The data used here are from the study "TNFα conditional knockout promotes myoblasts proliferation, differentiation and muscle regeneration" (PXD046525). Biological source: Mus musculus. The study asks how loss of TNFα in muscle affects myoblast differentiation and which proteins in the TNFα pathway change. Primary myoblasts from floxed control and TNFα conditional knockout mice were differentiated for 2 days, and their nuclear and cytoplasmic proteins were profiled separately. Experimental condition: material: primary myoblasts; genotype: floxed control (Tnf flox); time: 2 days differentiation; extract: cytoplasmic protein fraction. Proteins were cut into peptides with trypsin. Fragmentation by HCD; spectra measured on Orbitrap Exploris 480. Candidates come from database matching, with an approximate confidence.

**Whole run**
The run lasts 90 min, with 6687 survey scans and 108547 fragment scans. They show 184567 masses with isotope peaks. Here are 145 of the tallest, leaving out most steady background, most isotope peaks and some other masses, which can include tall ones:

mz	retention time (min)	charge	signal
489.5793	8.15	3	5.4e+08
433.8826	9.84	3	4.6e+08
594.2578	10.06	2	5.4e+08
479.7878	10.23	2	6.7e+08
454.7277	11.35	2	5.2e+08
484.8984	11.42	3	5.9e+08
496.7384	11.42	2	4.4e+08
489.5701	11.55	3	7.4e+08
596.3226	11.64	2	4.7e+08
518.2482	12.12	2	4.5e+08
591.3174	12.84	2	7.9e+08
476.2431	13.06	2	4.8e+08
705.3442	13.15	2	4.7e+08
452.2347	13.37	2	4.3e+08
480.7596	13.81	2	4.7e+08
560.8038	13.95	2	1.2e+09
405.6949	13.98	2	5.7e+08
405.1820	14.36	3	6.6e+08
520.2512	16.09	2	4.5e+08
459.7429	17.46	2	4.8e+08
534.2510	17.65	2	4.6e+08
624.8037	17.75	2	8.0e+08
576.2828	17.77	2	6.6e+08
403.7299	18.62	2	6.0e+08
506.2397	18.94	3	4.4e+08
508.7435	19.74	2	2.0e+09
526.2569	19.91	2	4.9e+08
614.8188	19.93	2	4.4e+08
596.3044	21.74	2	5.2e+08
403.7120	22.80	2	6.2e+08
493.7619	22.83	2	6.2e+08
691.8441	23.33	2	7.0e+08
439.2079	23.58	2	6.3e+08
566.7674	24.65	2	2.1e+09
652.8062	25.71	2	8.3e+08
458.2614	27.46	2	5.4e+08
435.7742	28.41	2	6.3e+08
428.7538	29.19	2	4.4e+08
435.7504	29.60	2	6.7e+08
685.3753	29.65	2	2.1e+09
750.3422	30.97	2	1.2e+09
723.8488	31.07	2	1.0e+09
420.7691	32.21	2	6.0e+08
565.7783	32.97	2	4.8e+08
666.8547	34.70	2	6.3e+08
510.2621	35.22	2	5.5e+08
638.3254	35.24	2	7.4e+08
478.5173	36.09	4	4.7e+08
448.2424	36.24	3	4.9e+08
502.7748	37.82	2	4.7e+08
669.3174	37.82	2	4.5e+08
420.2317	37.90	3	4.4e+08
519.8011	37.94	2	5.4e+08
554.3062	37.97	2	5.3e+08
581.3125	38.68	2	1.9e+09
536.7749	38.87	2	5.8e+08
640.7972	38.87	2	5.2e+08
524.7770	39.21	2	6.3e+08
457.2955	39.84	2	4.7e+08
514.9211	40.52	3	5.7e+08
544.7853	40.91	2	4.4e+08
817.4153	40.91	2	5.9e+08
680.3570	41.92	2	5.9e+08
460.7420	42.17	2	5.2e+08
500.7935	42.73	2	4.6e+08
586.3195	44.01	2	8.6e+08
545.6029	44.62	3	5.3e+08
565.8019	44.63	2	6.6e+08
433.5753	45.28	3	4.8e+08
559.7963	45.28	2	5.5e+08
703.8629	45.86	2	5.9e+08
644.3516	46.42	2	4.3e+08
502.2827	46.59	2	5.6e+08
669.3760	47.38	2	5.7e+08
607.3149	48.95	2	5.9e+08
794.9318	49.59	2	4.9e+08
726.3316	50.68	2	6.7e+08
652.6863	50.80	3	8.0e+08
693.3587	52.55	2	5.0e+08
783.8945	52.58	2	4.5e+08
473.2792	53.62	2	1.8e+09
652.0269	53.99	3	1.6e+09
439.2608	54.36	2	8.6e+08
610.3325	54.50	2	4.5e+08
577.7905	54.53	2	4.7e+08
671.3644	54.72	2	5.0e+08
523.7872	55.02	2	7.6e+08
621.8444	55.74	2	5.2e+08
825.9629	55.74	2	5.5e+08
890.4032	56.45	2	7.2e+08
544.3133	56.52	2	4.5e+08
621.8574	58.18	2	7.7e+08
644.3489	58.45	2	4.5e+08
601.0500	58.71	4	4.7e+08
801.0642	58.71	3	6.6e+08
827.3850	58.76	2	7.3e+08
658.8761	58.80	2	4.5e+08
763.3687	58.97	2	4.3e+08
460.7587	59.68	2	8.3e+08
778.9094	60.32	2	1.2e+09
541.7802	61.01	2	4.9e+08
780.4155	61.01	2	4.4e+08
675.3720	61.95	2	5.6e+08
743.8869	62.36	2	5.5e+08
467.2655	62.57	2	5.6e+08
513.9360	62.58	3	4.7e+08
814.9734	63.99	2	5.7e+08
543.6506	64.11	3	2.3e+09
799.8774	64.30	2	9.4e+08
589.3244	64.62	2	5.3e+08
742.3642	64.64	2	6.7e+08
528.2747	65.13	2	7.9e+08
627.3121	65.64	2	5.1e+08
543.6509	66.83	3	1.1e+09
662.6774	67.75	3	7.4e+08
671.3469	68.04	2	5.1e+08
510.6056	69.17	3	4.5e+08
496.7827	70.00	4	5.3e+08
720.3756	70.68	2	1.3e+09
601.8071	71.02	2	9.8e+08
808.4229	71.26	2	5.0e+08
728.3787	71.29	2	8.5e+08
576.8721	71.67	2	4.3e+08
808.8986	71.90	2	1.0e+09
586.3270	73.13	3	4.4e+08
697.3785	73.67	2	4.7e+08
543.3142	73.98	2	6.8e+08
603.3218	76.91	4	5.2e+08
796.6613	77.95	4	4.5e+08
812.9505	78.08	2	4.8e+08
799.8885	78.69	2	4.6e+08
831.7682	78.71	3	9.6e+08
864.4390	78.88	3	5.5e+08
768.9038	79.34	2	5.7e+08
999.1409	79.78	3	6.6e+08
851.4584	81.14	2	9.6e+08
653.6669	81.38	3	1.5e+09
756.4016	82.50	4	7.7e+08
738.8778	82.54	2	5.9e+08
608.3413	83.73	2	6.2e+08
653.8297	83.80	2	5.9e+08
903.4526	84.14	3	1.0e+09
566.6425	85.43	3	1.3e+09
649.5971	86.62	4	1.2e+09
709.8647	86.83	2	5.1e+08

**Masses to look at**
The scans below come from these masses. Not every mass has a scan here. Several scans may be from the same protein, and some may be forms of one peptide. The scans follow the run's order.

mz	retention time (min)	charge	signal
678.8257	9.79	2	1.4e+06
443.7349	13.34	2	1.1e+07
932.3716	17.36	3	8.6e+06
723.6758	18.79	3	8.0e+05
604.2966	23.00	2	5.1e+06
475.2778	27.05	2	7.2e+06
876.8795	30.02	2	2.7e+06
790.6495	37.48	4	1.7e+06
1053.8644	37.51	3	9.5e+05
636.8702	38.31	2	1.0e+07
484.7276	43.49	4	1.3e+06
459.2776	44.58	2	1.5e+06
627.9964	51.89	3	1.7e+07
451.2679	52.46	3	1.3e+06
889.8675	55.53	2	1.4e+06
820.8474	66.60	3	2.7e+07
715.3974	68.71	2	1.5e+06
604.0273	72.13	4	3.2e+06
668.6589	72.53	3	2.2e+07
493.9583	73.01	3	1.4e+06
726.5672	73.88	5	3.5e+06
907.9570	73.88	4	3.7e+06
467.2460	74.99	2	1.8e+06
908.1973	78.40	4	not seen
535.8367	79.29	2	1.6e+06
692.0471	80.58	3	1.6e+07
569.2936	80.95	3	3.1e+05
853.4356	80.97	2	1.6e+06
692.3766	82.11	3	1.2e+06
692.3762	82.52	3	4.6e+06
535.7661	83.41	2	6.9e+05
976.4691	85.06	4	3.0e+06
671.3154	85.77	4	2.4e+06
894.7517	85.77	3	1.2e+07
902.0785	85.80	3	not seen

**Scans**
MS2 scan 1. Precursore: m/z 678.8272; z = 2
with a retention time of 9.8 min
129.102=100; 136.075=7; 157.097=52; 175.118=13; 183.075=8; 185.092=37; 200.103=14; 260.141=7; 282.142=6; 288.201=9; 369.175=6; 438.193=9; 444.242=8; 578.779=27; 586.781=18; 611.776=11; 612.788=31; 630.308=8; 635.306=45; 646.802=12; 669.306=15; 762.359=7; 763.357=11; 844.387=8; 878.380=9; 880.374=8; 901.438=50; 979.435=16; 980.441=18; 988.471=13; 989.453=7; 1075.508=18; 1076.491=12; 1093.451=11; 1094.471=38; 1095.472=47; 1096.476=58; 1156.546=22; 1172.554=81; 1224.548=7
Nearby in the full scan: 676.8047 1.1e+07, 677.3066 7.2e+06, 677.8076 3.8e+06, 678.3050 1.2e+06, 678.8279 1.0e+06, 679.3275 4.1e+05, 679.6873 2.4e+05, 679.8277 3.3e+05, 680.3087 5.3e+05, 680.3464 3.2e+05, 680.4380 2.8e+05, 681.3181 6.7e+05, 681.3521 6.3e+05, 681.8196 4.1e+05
Fragment annotation: 157.097: a2; 175.118: y1; 185.092: b2; 282.142: b3; 369.175: b4; 438.193: b5-H2O; 586.781: y11(2+); 635.306: y12(2+); 901.438: y8; 988.471: y9; 1075.508: y10; 1172.554: y11
Top candidate: SPPSSPSSPTEQR
ID confidence: almost certain, 99%
Not ruled out: none

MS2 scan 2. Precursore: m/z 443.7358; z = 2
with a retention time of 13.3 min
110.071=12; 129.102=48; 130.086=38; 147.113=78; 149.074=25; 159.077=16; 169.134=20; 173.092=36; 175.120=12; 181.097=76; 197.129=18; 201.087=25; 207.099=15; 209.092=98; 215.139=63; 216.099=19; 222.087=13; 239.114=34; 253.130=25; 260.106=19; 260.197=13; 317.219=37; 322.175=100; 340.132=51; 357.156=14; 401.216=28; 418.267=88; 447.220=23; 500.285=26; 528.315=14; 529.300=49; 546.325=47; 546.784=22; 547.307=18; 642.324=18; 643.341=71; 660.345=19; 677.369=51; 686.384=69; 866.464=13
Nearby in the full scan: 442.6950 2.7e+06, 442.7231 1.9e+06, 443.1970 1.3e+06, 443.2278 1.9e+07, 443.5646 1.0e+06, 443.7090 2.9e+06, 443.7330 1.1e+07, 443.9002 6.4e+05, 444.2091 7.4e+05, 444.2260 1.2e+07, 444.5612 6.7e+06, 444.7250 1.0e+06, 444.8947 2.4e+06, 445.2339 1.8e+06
Fragment annotation: 173.092: a2; 175.120: y1; 201.087: b2; 401.216: y3; 500.285: y4; 686.384: y6
Top candidate: AESVVPER
ID confidence: more likely than not, 75%
Not ruled out: another sequence or form, less likely, 25%

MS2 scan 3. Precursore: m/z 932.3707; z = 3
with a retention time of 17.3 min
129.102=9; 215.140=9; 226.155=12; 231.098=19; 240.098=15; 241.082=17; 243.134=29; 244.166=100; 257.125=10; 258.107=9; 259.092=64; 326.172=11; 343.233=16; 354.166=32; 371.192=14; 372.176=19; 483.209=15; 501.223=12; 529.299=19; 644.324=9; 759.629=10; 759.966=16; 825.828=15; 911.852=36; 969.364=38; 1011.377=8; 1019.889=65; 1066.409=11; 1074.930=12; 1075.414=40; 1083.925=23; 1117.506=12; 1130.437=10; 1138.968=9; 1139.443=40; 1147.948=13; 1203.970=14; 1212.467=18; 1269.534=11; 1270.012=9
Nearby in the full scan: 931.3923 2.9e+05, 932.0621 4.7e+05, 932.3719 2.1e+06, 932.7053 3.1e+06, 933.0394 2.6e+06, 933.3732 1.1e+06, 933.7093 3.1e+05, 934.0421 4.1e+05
Fragment annotation: 129.102: y1-H2O; 215.140: internal EL-CO; 226.155: y2-H2O; 231.098: a2; 240.098: internal EQ-H2O; 241.082: b2-H2O; 243.134: internal EL; 244.166: y2; 257.125: internal QQ; 258.107: internal EQ; 259.092: b2; 326.172: internal EVP; 343.233: y3; 354.166: b3-H2O; 371.192: internal LEQ; 372.176: b3; 483.209: b4-H2O; 501.223: b4; 529.299: y5; 644.324: y6; 825.828: y14(2+); 911.852: y16(2+); 969.364: y17(2+); 1011.377: y18-NH3(2+); 1019.889: y18(2+); 1075.414: y19-NH3(2+); 1083.925: y19(2+); 1117.506: y10; 1139.443: y20-NH3(2+); 1147.948: y20(2+); 1212.467: y21(2+)
Top candidate: EELEQQTDGDC(cam)DEEDDDKDGEVPK
ID confidence: almost certain, 99%
Not ruled out: none

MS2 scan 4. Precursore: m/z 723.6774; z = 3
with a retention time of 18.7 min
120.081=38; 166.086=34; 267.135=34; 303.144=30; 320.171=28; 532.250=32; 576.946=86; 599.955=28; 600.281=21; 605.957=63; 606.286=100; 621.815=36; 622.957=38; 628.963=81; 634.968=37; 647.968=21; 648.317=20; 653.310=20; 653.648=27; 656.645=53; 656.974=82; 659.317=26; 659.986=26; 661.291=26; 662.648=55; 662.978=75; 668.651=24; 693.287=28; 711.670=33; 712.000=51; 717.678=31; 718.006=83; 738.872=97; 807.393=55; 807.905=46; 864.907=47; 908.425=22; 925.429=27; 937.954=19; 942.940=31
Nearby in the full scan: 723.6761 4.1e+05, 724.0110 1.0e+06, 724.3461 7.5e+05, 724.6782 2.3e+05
Fragment annotation: 120.081: imm F; 166.086: y1; 267.135: y2; 303.144: b2-NH3; 320.171: b2; 532.250: b4; 621.815: b10(2+); 661.291: b5; 693.287: y6; 717.678: prec-H2O(3+); 718.006: prec-NH3(3+); 738.872: b12(2+); 807.393: b13(2+); 864.907: b14(2+); 908.425: b15(2+); 925.429: y16(2+); 942.940: b16-H2O(2+)
Top candidate: YRPDEQPSLRPHHDSSTF
ID confidence: almost certain, 99%
Not ruled out: none

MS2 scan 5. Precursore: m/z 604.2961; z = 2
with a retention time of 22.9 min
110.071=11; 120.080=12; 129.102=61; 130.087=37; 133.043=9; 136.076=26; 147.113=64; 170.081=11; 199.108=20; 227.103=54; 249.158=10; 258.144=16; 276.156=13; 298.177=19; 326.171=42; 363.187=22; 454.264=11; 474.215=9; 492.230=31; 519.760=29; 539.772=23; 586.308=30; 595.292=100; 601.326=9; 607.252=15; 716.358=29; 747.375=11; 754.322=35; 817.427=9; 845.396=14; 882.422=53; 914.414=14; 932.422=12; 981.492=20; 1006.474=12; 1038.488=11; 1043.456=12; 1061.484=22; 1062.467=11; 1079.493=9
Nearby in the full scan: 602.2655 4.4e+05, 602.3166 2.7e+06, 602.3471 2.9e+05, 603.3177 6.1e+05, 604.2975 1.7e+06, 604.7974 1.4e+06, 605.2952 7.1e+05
Fragment annotation: 129.102: y1-H2O; 130.087: y1-NH3; 147.113: y1; 258.144: b2; 276.156: y2; 474.215: y4-H2O; 492.230: y4; 595.292: prec-H2O(2+); 601.326: b5; 607.252: y5; 716.358: b6; 914.414: b8-H2O; 932.422: b8; 1043.456: b9-H2O; 1061.484: b9; 1062.467: y9-NH3; 1079.493: y9
Top candidate: KQ(deam)QKSDSEEK
ID confidence: about even, 55%
Not ruled out: KQQ(deam)KSDSEEK, less likely, 30%; another sequence or form, less likely, 15%

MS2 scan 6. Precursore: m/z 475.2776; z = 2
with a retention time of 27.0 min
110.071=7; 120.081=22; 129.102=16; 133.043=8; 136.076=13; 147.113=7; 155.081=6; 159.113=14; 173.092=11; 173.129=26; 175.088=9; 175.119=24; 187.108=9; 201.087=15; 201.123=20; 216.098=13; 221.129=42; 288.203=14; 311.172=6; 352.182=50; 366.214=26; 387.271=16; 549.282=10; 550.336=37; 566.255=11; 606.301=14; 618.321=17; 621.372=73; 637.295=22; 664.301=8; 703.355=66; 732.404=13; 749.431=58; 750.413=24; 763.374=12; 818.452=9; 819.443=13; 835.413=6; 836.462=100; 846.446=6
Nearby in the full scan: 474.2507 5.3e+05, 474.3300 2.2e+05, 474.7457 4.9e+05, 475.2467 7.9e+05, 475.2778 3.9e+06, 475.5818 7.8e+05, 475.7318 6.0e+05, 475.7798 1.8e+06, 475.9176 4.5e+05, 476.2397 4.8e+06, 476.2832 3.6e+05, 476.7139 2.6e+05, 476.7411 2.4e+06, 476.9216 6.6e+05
Fragment annotation: 136.076: imm Y; 173.129: a2; 175.119: y1; 201.123: b2; 216.098: internal SQ; 288.203: y2; 311.172: b3-H2O; 387.271: y3; 550.336: y4; 621.372: y5; 732.404: y6-NH3; 749.431: y6; 818.452: y7-H2O; 819.443: y7-NH3; 836.462: y7
Top candidate: ISQAYVIR
ID confidence: almost certain, 99%
Not ruled out: none

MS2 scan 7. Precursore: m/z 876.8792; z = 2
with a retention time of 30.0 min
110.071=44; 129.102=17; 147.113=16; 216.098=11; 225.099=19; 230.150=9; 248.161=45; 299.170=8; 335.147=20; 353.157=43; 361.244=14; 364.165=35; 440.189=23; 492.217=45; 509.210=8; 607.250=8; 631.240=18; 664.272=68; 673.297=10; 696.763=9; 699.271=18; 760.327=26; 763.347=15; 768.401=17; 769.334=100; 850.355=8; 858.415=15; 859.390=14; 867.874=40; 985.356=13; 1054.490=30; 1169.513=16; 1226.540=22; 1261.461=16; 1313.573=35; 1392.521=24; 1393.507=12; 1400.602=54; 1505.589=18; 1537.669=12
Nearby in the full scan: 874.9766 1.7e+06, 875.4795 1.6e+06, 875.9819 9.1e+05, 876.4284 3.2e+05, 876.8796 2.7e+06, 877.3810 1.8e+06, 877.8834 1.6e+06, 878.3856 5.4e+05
Fragment annotation: 110.071: imm H; 129.102: y1-H2O; 147.113: y1; 216.098: b2; 225.099: internal HS; 230.150: y2-H2O; 248.161: y2; 335.147: b3-H2O; 353.157: b3; 361.244: y3; 440.189: b4; 509.210: b5-H2O; 631.240: b12(2+); 696.763: b13(2+); 699.271: b7; 760.327: y14-H2O(2+); 768.401: y6; 769.334: y14(2+); 867.874: prec-H2O(2+); 985.356: b10; 1054.490: y9; 1169.513: y10; 1226.540: y11; 1261.461: b12; 1313.573: y12; 1392.521: b13; 1400.602: y13; 1505.589: b14; 1537.669: y14
Top candidate: SQHSSGN(deam)GNDFEMITK
ID confidence: almost certain, 99%
Not ruled out: none

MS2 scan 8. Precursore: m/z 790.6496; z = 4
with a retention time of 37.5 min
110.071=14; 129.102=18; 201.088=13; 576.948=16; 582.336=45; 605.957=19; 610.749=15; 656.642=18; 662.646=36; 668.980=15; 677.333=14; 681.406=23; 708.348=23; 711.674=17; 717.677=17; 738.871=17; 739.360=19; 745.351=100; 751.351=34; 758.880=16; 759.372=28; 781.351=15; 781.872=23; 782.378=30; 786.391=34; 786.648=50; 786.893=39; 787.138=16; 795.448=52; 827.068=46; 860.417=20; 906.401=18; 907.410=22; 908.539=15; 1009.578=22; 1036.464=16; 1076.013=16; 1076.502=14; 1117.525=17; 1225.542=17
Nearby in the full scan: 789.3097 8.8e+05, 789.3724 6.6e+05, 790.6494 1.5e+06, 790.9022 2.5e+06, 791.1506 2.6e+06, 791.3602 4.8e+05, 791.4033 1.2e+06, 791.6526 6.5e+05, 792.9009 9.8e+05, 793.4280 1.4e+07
Fragment annotation: 110.071: imm H; 129.102: y1-H2O; 576.948: b14(3+); 582.336: y5; 605.957: b15(3+); 681.406: y6; 717.677: b18(3+); 738.871: b12(2+); 751.351: b19(3+); 786.391: prec-NH3(4+); 786.648: prec-NH3(4+) isotope; 786.893: prec-NH3(4+) 2nd isotope; 787.138: prec-NH3(4+) 3rd isotope; 795.448: y7; 827.068: b21(3+); 908.539: y8; 1009.578: y9; 1076.013: b18(2+); 1117.525: b19-H2O(2+)
Top candidate: YRPDEQPSLRPHHDSSTFTLNVALNHK
ID confidence: highly likely, 90%
Not ruled out: none

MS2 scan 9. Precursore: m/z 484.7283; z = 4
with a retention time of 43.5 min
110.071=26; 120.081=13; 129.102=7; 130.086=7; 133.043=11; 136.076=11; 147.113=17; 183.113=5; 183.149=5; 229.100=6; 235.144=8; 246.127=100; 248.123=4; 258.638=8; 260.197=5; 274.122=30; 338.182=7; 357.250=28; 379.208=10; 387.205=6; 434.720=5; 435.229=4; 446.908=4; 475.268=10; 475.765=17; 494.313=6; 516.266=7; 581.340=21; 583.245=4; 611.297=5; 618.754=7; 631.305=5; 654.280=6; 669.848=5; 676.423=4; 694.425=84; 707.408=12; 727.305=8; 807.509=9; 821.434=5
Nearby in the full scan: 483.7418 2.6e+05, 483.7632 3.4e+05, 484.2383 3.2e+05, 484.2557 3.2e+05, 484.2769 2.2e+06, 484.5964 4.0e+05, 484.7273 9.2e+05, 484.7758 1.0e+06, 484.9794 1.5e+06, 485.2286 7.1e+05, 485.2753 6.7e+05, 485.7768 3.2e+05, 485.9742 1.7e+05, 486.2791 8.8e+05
Fragment annotation: 110.071: imm H; 120.081: imm F; 136.076: imm Y; 258.638: y4(2+); 379.208: y3; 434.720: y8-H2O(2+); 516.266: y4; 583.245: b8(2+); 618.754: b9(2+); 654.280: b10(2+); 727.305: b5
Top candidate: RYEYDHWDAAIHGFR
ID confidence: highly likely, 90%
Not ruled out: none

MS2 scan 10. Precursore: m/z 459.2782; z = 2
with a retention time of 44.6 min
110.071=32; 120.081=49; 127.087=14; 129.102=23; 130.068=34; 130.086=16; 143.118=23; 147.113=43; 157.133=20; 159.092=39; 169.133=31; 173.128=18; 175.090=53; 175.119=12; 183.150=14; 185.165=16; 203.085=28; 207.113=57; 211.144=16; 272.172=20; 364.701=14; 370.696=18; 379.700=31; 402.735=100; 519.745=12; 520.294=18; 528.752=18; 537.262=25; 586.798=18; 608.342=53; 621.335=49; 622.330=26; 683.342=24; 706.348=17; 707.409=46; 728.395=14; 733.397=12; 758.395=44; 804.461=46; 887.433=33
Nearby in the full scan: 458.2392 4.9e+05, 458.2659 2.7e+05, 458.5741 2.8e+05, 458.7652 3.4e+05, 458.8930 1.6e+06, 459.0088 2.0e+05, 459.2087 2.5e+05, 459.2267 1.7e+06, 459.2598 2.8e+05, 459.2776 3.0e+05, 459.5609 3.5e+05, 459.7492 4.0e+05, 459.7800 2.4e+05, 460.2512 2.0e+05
Fragment annotation: 120.081: imm F; 129.102: y1-H2O; 130.086: y1-NH3; 147.113: y1; 183.150: a2; 211.144: b2; 402.735: y7(2+); 608.342: y5; 707.409: y6; 804.461: y7
Top candidate: LPVFNTVK
ID confidence: almost certain, 98%
Not ruled out: none

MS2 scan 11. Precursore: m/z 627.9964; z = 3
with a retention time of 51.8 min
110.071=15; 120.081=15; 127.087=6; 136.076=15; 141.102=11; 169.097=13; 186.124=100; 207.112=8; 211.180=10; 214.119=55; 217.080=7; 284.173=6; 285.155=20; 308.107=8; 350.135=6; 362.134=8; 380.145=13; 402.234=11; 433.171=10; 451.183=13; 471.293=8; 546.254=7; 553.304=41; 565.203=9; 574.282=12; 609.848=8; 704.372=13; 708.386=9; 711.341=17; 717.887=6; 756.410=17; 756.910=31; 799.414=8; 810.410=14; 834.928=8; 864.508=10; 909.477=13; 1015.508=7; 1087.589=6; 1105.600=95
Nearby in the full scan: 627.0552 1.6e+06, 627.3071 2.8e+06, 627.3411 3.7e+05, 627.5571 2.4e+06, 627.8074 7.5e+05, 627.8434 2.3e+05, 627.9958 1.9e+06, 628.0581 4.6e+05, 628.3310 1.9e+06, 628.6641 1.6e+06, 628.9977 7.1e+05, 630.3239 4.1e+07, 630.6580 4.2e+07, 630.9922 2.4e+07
Fragment annotation: 110.071: imm H; 136.076: imm Y; 186.124: a2; 214.119: b2; 217.080: internal DT; 285.155: b3; 350.135: internal AYD; 362.134: internal YDT-H2O; 380.145: internal YDT; 402.234: y4; 451.183: internal AYDT; 553.304: y11(2+); 574.282: y6; 609.848: y12(2+); 711.341: y7; 717.887: y14(2+); 799.414: y15(2+); 810.410: y8; 834.928: y16(2+); 909.477: y9; 1087.589: y11-H2O; 1105.600: y11
Top candidate: NVAYDTLPVVVHGN(deam)GPTK
ID confidence: almost certain, 98%
Not ruled out: none

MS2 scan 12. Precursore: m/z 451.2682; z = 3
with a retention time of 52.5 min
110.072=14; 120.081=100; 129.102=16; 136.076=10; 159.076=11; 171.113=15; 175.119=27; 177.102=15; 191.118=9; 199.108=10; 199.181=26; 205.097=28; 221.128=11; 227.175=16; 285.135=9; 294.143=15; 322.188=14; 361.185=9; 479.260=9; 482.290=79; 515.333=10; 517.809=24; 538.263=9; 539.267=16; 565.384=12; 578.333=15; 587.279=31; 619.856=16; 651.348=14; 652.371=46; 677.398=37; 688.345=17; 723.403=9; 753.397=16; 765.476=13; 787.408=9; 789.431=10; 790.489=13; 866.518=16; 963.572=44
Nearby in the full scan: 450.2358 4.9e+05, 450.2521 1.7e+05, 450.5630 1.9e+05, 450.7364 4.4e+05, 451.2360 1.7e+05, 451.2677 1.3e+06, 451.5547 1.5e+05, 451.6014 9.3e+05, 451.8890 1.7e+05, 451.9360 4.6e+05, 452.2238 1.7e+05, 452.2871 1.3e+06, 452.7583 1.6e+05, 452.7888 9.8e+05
Fragment annotation: 110.072: imm H; 120.081: imm F; 171.113: b2; 175.119: y1; 177.102: internal GF-CO; 199.108: internal PT; 205.097: internal GF; 482.290: y8(2+); 515.333: y4; 517.809: y9(2+); 619.856: y11(2+); 765.476: y6; 866.518: y7; 963.572: y8
Top candidate: IGFAPTIHQIVR
ID confidence: almost certain, 99%
Not ruled out: none

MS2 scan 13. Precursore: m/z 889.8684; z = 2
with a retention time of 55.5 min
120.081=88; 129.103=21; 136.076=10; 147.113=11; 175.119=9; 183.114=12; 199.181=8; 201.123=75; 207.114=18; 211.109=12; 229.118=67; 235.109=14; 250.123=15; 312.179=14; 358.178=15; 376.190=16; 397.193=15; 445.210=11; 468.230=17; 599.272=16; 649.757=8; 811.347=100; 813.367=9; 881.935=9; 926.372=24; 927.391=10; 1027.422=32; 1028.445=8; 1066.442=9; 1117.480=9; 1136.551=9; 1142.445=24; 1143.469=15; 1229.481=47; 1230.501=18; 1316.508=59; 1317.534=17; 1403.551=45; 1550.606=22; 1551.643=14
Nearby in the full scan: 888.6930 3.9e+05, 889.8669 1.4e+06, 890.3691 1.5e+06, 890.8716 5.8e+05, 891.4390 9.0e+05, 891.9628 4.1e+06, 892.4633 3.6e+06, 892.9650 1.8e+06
Fragment annotation: 120.081: imm F; 129.103: y1-H2O; 147.113: y1; 201.123: a2; 207.114: internal FS-CO; 211.109: b2-H2O; 229.118: b2; 235.109: internal FS; 250.123: y2; 358.178: b3-H2O; 376.190: b3; 397.193: y3; 445.210: b4-H2O; 468.230: y4; 599.272: y5; 649.757: y12-H2O(2+); 811.347: y7; 926.372: y8; 1027.422: y9; 1142.445: y10; 1229.481: y11; 1316.508: y12; 1403.551: y13; 1550.606: y14
Top candidate: EVFSSSDTDPDMAFCK
ID confidence: almost certain, 99%
Not ruled out: none

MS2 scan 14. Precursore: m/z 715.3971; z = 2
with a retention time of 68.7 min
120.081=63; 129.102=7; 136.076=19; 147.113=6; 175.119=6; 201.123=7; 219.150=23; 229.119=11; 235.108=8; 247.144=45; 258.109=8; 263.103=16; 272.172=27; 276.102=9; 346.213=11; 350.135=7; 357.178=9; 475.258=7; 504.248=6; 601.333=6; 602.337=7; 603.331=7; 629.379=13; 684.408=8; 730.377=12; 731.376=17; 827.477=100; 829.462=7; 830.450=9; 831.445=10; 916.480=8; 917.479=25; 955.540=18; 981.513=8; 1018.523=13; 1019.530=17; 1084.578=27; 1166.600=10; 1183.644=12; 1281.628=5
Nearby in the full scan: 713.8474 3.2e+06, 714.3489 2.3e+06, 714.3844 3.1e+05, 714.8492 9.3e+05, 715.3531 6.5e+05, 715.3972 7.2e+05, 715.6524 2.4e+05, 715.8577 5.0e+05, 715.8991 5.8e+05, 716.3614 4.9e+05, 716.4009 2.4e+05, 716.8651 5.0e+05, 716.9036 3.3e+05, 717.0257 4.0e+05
Fragment annotation: 120.081: imm F; 175.119: y1; 201.123: internal VE-CO; 219.150: a2; 229.119: internal VE; 247.144: b2; 258.109: internal EQ; 272.172: y2; 346.213: b3; 357.178: internal VEQ; 475.258: b4; 504.248: internal FVEQ; 629.379: y5; 827.477: y7; 955.540: y8; 1084.578: y9; 1183.644: y10
Top candidate: VFVEQPTPFLPR
ID confidence: almost certain, 99%
Not ruled out: none

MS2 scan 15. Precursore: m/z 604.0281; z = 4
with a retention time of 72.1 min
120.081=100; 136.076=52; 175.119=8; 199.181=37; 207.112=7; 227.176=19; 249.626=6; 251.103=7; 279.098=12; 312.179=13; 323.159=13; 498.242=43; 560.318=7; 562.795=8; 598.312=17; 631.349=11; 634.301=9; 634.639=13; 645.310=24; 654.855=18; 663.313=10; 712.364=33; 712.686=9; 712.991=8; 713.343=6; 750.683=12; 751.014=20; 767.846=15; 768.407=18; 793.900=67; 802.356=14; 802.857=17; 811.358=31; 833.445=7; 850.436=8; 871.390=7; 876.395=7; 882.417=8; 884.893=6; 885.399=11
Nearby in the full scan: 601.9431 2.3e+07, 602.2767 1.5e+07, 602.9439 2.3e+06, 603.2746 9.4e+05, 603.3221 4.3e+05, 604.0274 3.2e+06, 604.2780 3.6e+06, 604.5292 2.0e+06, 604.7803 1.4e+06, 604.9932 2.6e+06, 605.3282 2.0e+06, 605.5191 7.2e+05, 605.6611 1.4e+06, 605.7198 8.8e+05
Fragment annotation: 120.081: imm F; 136.076: imm Y; 175.119: y1; 199.181: internal IL-CO; 227.176: internal IL; 249.626: y4(2+); 251.103: a2; 279.098: b2; 312.179: y2; 323.159: y5(2+); 498.242: y4; 634.301: y15(3+); 634.639: y15(3+) isotope; 645.310: y5; 663.313: y16(3+); 750.683: y18(3+); 751.014: y18(3+) isotope; 767.846: b12(2+); 802.356: b13-H2O(2+); 802.857: b13-H2O(2+) isotope; 811.358: b13(2+); 882.417: y14(2+); 884.893: b14(2+); 885.399: b14(2+) isotope
Top candidate: YDFSHEILRDEESFFGEHR
ID confidence: almost certain, 99%
Not ruled out: none

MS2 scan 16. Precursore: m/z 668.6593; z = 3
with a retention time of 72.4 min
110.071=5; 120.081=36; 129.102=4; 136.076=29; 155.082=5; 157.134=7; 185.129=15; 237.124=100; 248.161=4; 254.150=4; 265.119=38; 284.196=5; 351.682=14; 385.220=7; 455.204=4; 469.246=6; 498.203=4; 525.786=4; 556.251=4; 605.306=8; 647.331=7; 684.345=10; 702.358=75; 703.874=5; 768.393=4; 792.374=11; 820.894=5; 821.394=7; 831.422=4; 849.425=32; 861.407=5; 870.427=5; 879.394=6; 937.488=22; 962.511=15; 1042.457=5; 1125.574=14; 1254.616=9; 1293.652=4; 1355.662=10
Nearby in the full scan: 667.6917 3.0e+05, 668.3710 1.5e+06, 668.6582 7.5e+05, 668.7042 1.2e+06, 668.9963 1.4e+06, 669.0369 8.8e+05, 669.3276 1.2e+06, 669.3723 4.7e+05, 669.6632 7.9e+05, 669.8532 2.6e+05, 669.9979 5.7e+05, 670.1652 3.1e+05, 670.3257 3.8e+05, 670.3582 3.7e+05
Fragment annotation: 110.071: imm H; 120.081: imm F; 129.102: y1-H2O; 136.076: imm Y; 155.082: internal GP; 237.124: a2; 248.161: y2; 254.150: internal VGP; 265.119: b2; 351.682: y6(2+); 385.220: y3; 455.204: internal PGYH; 556.251: internal PGYHT; 605.306: y5; 684.345: y6-H2O; 702.358: y6; 820.894: y14(2+); 821.394: y14(2+) isotope; 831.422: y7-H2O; 849.425: y7; 870.427: y15(2+); 879.394: b8; 962.511: y8; 1042.457: b9; 1125.574: y9; 1254.616: y10; 1355.662: y11
Top candidate: TYVGPMTEYLFPGYHTK
ID confidence: almost certain, 99%
Not ruled out: none

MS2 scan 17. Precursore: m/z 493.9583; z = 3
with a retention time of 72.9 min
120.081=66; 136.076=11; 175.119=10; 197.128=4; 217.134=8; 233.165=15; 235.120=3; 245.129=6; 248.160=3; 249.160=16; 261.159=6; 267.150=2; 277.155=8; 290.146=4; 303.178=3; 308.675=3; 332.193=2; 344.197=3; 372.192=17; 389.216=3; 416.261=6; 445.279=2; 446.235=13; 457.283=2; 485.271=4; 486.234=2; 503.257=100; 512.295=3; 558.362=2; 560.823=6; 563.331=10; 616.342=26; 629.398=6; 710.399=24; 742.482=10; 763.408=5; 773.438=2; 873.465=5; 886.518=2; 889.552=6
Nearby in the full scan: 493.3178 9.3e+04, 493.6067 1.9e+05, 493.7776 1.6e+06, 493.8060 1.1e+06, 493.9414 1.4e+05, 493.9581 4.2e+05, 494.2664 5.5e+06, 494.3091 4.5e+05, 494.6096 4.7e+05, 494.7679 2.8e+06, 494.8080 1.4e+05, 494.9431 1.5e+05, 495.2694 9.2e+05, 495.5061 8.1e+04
Fragment annotation: 120.081: imm F; 233.165: a2; 248.160: y2; 261.159: b2; 344.197: internal FVP; 457.283: b4; 512.295: y9(2+); 560.823: y10(2+); 773.438: y7; 886.518: y8
Top candidate: IFVPHISPLLDTK
ID confidence: more likely than not, 75%
Not ruled out: another sequence or form, less likely, 25%

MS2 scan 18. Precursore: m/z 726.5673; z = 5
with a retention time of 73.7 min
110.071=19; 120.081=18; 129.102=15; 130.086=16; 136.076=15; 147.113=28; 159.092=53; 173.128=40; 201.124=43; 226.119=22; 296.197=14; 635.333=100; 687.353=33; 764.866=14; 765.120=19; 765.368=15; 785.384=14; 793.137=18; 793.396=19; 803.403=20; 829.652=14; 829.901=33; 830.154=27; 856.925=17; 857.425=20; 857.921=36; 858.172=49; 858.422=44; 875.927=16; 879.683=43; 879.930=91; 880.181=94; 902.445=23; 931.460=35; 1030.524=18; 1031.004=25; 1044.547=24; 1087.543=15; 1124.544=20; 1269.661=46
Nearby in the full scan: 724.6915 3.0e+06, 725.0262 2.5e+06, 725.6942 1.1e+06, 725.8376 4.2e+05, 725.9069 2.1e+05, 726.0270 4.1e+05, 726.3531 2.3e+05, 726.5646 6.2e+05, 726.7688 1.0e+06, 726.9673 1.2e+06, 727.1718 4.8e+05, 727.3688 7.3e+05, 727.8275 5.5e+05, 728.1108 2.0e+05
Fragment annotation: 110.071: imm H; 120.081: imm F; 129.102: y1-H2O; 130.086: y1-NH3; 136.076: imm Y; 147.113: y1; 159.092: imm W; 173.128: a2; 201.124: b2; 226.119: internal PQ; 296.197: b3-H2O; 635.333: y11(2+); 687.353: y18(3+); 785.384: b13(2+); 803.403: y7; 856.925: y15(2+); 857.425: y15(2+) isotope; 857.921: y15(2+) 2nd isotope; 858.422: y15(2+) 3rd isotope; 902.445: b15(2+); 931.460: y8; 1030.524: y18(2+); 1044.547: y9; 1087.543: b19(2+); 1269.661: y11
Top candidate: ISLFLHNSEVYHEPHIADAWPQLQDHFSAVK
ID confidence: highly likely, 90%
Not ruled out: none

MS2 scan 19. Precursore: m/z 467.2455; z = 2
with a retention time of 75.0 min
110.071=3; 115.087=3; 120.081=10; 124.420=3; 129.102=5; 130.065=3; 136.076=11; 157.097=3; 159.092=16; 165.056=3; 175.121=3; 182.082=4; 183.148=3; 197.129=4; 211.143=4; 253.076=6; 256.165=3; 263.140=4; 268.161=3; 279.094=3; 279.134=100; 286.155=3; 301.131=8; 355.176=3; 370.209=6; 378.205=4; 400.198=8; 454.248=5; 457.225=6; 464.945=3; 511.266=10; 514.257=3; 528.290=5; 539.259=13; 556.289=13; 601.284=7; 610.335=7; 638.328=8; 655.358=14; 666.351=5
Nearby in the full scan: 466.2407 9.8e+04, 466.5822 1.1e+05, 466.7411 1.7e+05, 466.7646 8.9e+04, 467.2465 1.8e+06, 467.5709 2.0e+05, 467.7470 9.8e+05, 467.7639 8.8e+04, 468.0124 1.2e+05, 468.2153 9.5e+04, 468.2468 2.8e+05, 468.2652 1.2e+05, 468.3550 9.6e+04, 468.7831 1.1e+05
Fragment annotation: 129.102: a2; 136.076: imm Y; 157.097: b2; 159.092: imm W; 182.082: y1; 197.129: internal VP; 256.165: b3; 279.134: y2; 286.155: internal VW; 301.131: internal WN; 378.205: y3; 400.198: internal VWN; 528.290: a5; 539.259: b5-NH3; 556.289: b5; 638.328: b6-NH3; 655.358: b6
Top candidate: VGVWNVPY
ID confidence: almost certain, 98%
Not ruled out: none

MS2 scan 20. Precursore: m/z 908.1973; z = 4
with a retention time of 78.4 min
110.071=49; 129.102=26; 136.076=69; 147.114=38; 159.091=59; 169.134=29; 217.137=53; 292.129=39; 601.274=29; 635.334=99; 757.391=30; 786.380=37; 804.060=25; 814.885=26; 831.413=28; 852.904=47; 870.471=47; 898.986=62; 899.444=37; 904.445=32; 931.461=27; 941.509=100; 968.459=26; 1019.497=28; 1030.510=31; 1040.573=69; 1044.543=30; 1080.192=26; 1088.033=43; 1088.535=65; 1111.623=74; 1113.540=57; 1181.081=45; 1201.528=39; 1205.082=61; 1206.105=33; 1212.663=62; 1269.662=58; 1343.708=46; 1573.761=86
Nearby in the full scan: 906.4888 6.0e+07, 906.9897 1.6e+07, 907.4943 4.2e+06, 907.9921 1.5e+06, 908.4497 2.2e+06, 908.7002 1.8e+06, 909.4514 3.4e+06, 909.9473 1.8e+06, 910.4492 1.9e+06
Fragment annotation: 110.071: imm H; 129.102: y1-H2O; 136.076: imm Y; 147.114: y1; 159.091: imm W; 635.334: y11(2+); 786.380: y7-NH3; 904.445: y16-H2O(2+); 931.461: y8; 1019.497: y26(3+); 1030.510: y18(2+); 1044.543: y9; 1088.033: b19(2+); 1088.535: b19(2+) isotope; 1181.081: b20(2+); 1269.662: y11
Top candidate: ISLFLHN(deam)SEVYHEPHIADAWPQLQDHFSAVK
ID confidence: about even, 45%
Not ruled out: another sequence or form, about even, 55%

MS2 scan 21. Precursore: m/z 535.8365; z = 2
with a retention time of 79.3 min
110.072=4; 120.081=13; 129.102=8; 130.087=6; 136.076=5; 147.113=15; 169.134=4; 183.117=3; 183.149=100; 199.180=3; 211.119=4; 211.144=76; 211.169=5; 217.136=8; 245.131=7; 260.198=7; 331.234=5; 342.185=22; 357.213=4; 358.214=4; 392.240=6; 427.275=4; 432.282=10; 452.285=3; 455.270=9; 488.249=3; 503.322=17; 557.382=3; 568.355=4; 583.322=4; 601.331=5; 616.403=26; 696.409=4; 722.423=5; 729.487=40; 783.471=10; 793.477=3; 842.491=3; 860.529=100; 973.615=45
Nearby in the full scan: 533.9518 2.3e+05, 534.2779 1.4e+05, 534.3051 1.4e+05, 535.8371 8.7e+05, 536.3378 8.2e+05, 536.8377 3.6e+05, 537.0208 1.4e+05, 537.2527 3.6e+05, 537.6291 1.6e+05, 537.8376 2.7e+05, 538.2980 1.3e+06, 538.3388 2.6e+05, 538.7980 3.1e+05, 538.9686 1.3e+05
Fragment annotation: 129.102: y1-H2O; 130.087: y1-NH3; 147.113: y1; 183.149: a2; 211.144: b2; 217.136: internal LM-CO; 245.131: internal LM; 260.198: y2; 331.234: y3; 342.185: b3; 357.213: internal LATA; 358.214: internal LML; 427.275: a4; 432.282: y4; 455.270: b4; 503.322: y5; 568.355: b5; 616.403: y6; 722.423: b7-H2O; 729.487: y7; 860.529: y8; 973.615: y9
Top candidate: PLMLLATALK
ID confidence: almost certain, 99%
Not ruled out: none

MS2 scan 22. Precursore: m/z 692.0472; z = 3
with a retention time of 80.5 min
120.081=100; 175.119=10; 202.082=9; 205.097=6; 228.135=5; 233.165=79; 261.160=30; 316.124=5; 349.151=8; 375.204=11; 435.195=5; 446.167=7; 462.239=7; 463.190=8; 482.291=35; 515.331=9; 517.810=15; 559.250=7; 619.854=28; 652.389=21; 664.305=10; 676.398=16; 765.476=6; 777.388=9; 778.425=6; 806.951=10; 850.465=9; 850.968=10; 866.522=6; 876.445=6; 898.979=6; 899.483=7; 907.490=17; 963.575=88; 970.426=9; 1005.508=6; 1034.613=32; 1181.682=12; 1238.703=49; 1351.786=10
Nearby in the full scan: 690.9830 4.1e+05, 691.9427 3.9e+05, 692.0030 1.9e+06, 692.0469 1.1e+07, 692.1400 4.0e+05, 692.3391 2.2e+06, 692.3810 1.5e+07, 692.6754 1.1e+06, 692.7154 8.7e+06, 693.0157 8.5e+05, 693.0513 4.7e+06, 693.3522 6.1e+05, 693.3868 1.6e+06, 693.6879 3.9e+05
Relative to scan 12, this peptide measures about 722.34 Da heavier. The peaks in common include that scan's y1, y4, y6, y7, y8, y8(2+), y9(2+) and y11(2+).
Fragment annotation: 120.081: imm F; 175.119: y1; 202.082: internal NS; 205.097: internal GF; 228.135: internal LN; 233.165: a2; 261.160: b2; 316.124: internal NSGG; 349.151: internal SGGF; 375.204: b3; 462.239: b4; 482.291: y8(2+); 515.331: y4; 517.810: y9(2+); 559.250: b6-NH3; 619.854: y11(2+); 652.389: y5; 676.398: y12(2+); 765.476: y6; 806.951: y15(2+); 850.465: y16(2+); 850.968: y16(2+) isotope; 866.522: y7; 898.979: y17-NH3(2+); 899.483: y17-NH3(2+) isotope; 907.490: y17(2+); 963.575: y8; 1034.613: y9; 1181.682: y10; 1238.703: y11; 1351.786: y12
Top candidate: FLNSGGFIGFAPTIHQIVR
ID confidence: almost certain, 99%
Not ruled out: none
Apparently also in the isolation window: VFEDHENVVEVLSDWTR (3+), giving 664.305: y5; 777.388: y6; 970.426: b8; 1005.508: y8

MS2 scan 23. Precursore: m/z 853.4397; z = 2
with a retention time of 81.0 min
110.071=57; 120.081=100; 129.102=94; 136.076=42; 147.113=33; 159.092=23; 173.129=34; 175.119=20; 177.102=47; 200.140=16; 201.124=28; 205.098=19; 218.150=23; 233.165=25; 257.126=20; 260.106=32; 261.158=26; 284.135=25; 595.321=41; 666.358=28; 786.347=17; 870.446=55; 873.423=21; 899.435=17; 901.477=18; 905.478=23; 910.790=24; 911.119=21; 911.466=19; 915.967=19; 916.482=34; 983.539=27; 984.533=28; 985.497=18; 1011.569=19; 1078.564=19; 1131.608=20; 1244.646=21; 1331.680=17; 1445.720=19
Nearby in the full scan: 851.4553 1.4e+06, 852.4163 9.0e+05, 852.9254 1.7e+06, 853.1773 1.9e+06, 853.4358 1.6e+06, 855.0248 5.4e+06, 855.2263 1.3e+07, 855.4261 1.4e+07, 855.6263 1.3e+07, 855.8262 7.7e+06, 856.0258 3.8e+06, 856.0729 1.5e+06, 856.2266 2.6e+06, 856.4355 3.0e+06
Against scan 22, the neutral mass is about 368.25 Da lighter. Shared peaks include scan 22's b2. Moved by the same mass: scan 22's y5 to 284.135 (y2 here), y8 to 595.321 (y5 here), y9 to 666.358 (y6 here), y11 to 870.446 (y8 here), y12 to 983.539 (y9 here).
Fragment annotation: 110.071: imm H; 120.081: imm F; 233.165: a2; 261.158: b2; 284.135: y2; 595.321: y5; 666.358: y6; 870.446: y8; 983.539: y9; 1244.646: y12; 1331.680: y13; 1445.720: y14
Top candidate: FLNSGGFIGFAPTIHQ
ID confidence: almost certain, 99%
Not ruled out: none

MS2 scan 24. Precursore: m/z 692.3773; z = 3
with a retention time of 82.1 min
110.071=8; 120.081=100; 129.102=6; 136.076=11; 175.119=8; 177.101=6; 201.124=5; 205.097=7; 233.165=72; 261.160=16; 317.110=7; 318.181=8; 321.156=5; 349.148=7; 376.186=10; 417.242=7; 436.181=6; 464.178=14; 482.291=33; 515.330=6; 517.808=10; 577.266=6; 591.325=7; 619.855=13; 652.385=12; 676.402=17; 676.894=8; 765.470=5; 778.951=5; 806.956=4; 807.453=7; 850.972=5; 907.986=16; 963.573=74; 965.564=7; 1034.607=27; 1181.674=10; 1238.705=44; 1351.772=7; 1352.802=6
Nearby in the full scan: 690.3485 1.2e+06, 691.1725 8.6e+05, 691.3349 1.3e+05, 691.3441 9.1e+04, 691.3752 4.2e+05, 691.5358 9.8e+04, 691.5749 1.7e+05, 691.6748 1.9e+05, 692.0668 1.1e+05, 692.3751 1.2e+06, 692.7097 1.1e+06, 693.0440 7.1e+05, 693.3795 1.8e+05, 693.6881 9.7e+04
Compared with scan 22, the neutral mass is about 0.99 Da heavier. The peaks in common include that scan's y9, y9(2+), y10, y11, y11(2+), y12, y12(2+) and y15(2+). Shifted by that mass, divided by the ion's charge: that scan's b3 to 376.186, y17(2+) to 907.986.
Fragment annotation: 110.071: imm H; 120.081: imm F; 175.119: y1; 177.101: internal GF-CO; 205.097: internal GF; 233.165: a2; 261.160: b2; 317.110: internal N(deam)SGG; 318.181: y5-NH3(2+); 349.148: internal SGGF; 376.186: b3; 482.291: y8(2+); 515.330: y4; 517.808: y9(2+); 577.266: b6; 619.855: y11(2+); 652.385: y5; 676.402: y12(2+); 765.470: y6; 806.956: y15(2+); 807.453: y15(2+) isotope; 907.986: y17(2+); 963.573: y8; 1034.607: y9; 1181.674: y10; 1238.705: y11; 1351.772: y12
Top candidate: FLN(deam)SGGFIGFAPTIHQIVR
ID confidence: almost certain, 98%
Not ruled out: none

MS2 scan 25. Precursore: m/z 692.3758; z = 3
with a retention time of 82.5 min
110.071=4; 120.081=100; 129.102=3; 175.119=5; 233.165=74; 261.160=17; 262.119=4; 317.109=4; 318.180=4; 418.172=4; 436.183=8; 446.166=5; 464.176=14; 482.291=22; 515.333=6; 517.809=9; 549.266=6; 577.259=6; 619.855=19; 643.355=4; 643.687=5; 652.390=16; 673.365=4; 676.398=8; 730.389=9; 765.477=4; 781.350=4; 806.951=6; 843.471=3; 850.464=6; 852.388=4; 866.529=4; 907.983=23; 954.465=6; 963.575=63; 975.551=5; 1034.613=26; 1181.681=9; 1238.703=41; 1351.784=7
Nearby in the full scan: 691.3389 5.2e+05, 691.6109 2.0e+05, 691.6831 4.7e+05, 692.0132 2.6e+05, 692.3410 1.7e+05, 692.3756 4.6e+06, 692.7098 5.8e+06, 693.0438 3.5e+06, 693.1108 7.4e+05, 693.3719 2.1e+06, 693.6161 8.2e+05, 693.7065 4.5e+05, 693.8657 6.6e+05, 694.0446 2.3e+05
Same precursor as scan 24 and at about the same time. The peaks in common include that scan's y9(2+), y10, y11, y11(2+), y12, y12(2+), y15(2+) and y17(2+).
Fragment annotation: 110.071: imm H; 120.081: imm F; 175.119: y1; 233.165: a2; 261.160: b2; 262.119: internal GGF; 317.109: internal N(deam)SGG; 318.180: internal GFI; 482.291: y8(2+); 515.333: y4; 517.809: y9(2+); 549.266: a6; 577.259: b6; 619.855: y11(2+); 643.355: y18(3+); 643.687: y18(3+) isotope; 652.390: y5; 676.398: y12(2+); 765.477: y6; 806.951: y15(2+); 850.464: y16(2+); 866.529: y7; 907.983: y17(2+); 963.575: y8; 1034.613: y9; 1181.681: y10; 1238.703: y11; 1351.784: y12
Top candidate: FLN(deam)SGGFIGFAPTIHQIVR
ID confidence: almost certain, 99%
Not ruled out: none

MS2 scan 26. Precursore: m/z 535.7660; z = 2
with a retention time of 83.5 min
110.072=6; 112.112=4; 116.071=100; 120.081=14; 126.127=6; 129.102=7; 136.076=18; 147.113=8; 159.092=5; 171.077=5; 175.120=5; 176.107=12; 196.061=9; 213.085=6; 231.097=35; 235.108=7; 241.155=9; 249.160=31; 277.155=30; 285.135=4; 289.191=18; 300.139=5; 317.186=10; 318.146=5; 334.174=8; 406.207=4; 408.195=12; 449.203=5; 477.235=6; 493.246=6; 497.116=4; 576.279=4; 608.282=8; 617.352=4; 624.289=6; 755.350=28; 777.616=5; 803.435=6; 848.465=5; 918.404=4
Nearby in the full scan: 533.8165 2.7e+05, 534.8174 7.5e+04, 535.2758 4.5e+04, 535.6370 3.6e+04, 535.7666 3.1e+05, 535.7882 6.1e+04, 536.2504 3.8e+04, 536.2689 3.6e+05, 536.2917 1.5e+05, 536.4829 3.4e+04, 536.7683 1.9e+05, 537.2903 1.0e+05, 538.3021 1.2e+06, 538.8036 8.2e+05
Fragment annotation: 116.071: y1; 120.081: imm F; 136.076: imm Y; 213.085: y2-H2O; 231.097: y2; 235.108: internal SF; 249.160: a2; 277.155: b2; 300.139: internal MVS-H2O; 318.146: internal MVS; 334.174: internal VSF; 408.195: b3; 449.203: internal SFVD; 477.235: y4; 576.279: b5-H2O
Top candidate: YIMVSFVDP
ID confidence: almost certain, 98%
Not ruled out: none

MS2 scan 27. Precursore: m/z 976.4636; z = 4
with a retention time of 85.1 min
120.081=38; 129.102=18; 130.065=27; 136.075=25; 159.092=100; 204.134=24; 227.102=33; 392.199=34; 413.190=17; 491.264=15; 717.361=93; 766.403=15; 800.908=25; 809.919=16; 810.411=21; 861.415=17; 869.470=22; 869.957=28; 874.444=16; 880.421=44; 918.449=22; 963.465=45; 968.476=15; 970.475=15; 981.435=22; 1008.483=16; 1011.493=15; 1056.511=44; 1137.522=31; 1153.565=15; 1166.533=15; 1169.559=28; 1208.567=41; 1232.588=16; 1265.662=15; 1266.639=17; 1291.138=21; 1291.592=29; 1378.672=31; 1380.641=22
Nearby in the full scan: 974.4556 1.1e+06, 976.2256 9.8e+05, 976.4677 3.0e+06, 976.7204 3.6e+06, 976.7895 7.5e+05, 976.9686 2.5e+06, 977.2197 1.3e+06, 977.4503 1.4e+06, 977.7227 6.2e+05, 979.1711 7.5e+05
Fragment annotation: 120.081: imm F; 129.102: y1-H2O; 136.075: imm Y; 159.092: imm W; 204.134: y2; 227.102: internal PE; 392.199: y4; 491.264: y5; 717.361: y7; 766.403: b14(2+); 800.908: b15-H2O(2+); 809.919: b15(2+); 874.444: b16-H2O(2+); 880.421: y8; 963.465: b17(2+); 1008.483: y9; 1056.511: b18(2+); 1137.522: y10; 1169.559: b20(2+); 1208.567: y11; 1378.672: y13
Top candidate: KFVQSGSHLLFSAESFC(cam)WPEWGLAEQYPEVGMGK isolated at M+1
ID confidence: highly likely, 90%
Not ruled out: none

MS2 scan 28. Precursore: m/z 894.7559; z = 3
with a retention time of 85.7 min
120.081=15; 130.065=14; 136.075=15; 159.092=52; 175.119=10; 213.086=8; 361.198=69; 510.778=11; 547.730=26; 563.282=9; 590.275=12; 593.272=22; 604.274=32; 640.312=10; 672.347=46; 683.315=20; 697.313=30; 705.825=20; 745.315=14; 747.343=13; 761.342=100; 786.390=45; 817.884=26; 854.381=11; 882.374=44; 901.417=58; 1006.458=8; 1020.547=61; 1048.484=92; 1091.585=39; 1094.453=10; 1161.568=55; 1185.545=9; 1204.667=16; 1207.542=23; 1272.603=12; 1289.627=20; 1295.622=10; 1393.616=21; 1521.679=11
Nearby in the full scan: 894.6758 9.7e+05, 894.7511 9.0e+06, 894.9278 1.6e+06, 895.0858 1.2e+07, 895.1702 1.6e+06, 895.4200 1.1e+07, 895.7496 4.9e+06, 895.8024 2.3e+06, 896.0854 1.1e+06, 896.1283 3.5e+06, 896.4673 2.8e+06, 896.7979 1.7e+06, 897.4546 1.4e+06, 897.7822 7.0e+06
Fragment annotation: 120.081: imm F; 136.075: imm Y; 159.092: imm W; 175.119: y1; 213.086: internal PD; 361.198: y2; 547.730: b9(2+); 604.274: b10(2+); 640.312: internal PDLWQ; 672.347: y5; 697.313: b11(2+); 745.315: b6; 761.342: b12(2+); 786.390: y6; 817.884: b13(2+); 854.381: a7; 882.374: b7; 901.417: y7; 1048.484: y8; 1094.453: b9; 1161.568: y9; 1207.542: b10; 1272.603: y10-NH3; 1289.627: y10; 1393.616: b11; 1521.679: b12
Top candidate: YDTDHLHPDLWQIFDNPVDWR
ID confidence: almost certain, 99%
Not ruled out: none

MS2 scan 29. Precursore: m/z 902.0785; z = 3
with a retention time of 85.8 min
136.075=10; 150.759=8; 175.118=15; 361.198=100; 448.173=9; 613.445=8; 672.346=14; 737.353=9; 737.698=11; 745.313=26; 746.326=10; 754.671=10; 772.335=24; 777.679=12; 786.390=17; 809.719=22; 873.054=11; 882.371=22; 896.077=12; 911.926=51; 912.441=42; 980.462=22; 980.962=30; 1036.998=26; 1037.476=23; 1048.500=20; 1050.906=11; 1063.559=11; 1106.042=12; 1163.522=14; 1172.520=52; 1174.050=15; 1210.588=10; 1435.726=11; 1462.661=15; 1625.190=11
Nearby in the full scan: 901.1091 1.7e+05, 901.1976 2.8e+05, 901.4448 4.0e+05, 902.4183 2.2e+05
Fragment annotation: 136.075: imm Y; 175.118: y1; 361.198: y2; 672.346: y5; 745.313: b6; 772.335: b12(2+); 786.390: y6; 882.371: b7; 896.077: prec-H2O(3+); 911.926: y14(2+); 980.462: y15(2+); 980.962: y15(2+) isotope; 1036.998: y16(2+); 1048.500: y8; 1163.522: b19-H2O(2+); 1172.520: b19(2+)
Top candidate: YDTDHLHPDLWQIFDNPVDWR plus a sodium ion in place of a proton (+21.982 Da), site not determined
ID confidence: about even, 40%
Not ruled out: another sequence or form, about even, 60%

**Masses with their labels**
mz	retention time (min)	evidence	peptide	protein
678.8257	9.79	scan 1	SPPSSPSSPTEQR	Ppp1r37
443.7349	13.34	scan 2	AESVVPER (uncertain)	Mvd, if the peptide is right
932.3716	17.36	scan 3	EELEQQTDGDC(cam)DEEDDDKDGEVPK	Sec62
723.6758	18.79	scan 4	YRPDEQPSLRPHHDSSTF	Plod3
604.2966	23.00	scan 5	KQ(deam)QKSDSEEK (uncertain)	Sec62, if the peptide is right
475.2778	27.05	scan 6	ISQAYVIR	Plod3
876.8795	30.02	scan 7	SQHSSGN(deam)GNDFEMITK	Sec62
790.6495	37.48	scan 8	YRPDEQPSLRPHHDSSTFTLNVALNHK	Plod3
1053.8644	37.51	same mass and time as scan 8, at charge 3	YRPDEQPSLRPHHDSSTFTLNVALNHK	Plod3
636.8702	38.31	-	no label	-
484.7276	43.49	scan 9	RYEYDHWDAAIHGFR	Alkbh7
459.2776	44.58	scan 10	LPVFNTVK	Suclg1
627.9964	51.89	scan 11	NVAYDTLPVVVHGN(deam)GPTK	Plod3
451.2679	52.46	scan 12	IGFAPTIHQIVR	Plod3
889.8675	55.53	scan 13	EVFSSSDTDPDMAFCK	Plod3
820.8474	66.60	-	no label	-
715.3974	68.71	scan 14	VFVEQPTPFLPR	Plod3
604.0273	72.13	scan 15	YDFSHEILRDEESFFGEHR	Alkbh7
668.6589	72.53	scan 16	TYVGPMTEYLFPGYHTK	Plod3
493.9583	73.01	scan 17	IFVPHISPLLDTK (uncertain)	Scrn3, if the peptide is right
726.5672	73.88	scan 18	ISLFLHNSEVYHEPHIADAWPQLQDHFSAVK	Plod3
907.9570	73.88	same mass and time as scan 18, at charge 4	ISLFLHNSEVYHEPHIADAWPQLQDHFSAVK	Plod3
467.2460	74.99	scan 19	VGVWNVPY	Plod3 (or a close relative)
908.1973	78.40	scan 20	ISLFLHN(deam)SEVYHEPHIADAWPQLQDHFSAVK (only a guess)	Plod3, if the peptide is right
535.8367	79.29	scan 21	PLMLLATALK	Ppp1r37
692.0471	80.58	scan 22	FLNSGGFIGFAPTIHQIVR	Plod3
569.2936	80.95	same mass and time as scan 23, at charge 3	FLNSGGFIGFAPTIHQ	Plod3
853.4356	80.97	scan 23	FLNSGGFIGFAPTIHQ	Plod3
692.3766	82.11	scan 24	FLN(deam)SGGFIGFAPTIHQIVR	Plod3
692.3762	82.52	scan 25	FLN(deam)SGGFIGFAPTIHQIVR	Plod3
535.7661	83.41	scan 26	YIMVSFVDP	Plod3
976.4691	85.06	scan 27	KFVQSGSHLLFSAESFC(cam)WPEWGLAEQYPEVGMGK isolated at M+1	Plod3
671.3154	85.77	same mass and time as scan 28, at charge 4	YDTDHLHPDLWQIFDNPVDWR	Plod3
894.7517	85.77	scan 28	YDTDHLHPDLWQIFDNPVDWR	Plod3
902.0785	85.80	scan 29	YDTDHLHPDLWQIFDNPVDWR and a sodium ion in place of a proton (+21.982 Da), position not fixed by the fragments (only a guess)	Plod3, if the peptide is right

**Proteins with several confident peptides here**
- Scans 1 and 21: 2 peptides of Protein phosphatase 1 regulatory subunit 37 (Ppp1r37, Q8BKR5). These scans cover residues 241-250 and 566-578 of its 712 residues.
- Scans 3 and 7: 2 peptides of Translocation protein SEC62 (Sec62, Q8BU14). These scans cover residues 353-392 of its 398 residues. Scan 5 may belong here too.
- Scans 4, 6, 8, 11, 12, 13, 14, 16, 18, 19, 22, 23, 24, 25, 26, 27 and 28: 15 peptides of Multifunctional procollagen lysine hydroxylase and glycosyltransferase LH3 (Plod3, Q9R0E1). These scans cover residues 131-164, 166-184, 245-262, 305-316, 331-361, 456-471, 483-498, 524-544, 632-648, 659-685 and 733-741 of its 741 residues. 1 of the peptides could also come from a close relative. Scans 20 and 29 may belong here too.
- Scans 9 and 15: 2 peptides of Alpha-ketoglutarate-dependent dioxygenase alkB homolog 7, mitochondrial (Alkbh7, Q9D6Z0). These scans cover residues 60-74 and 173-191 of its 221 residues.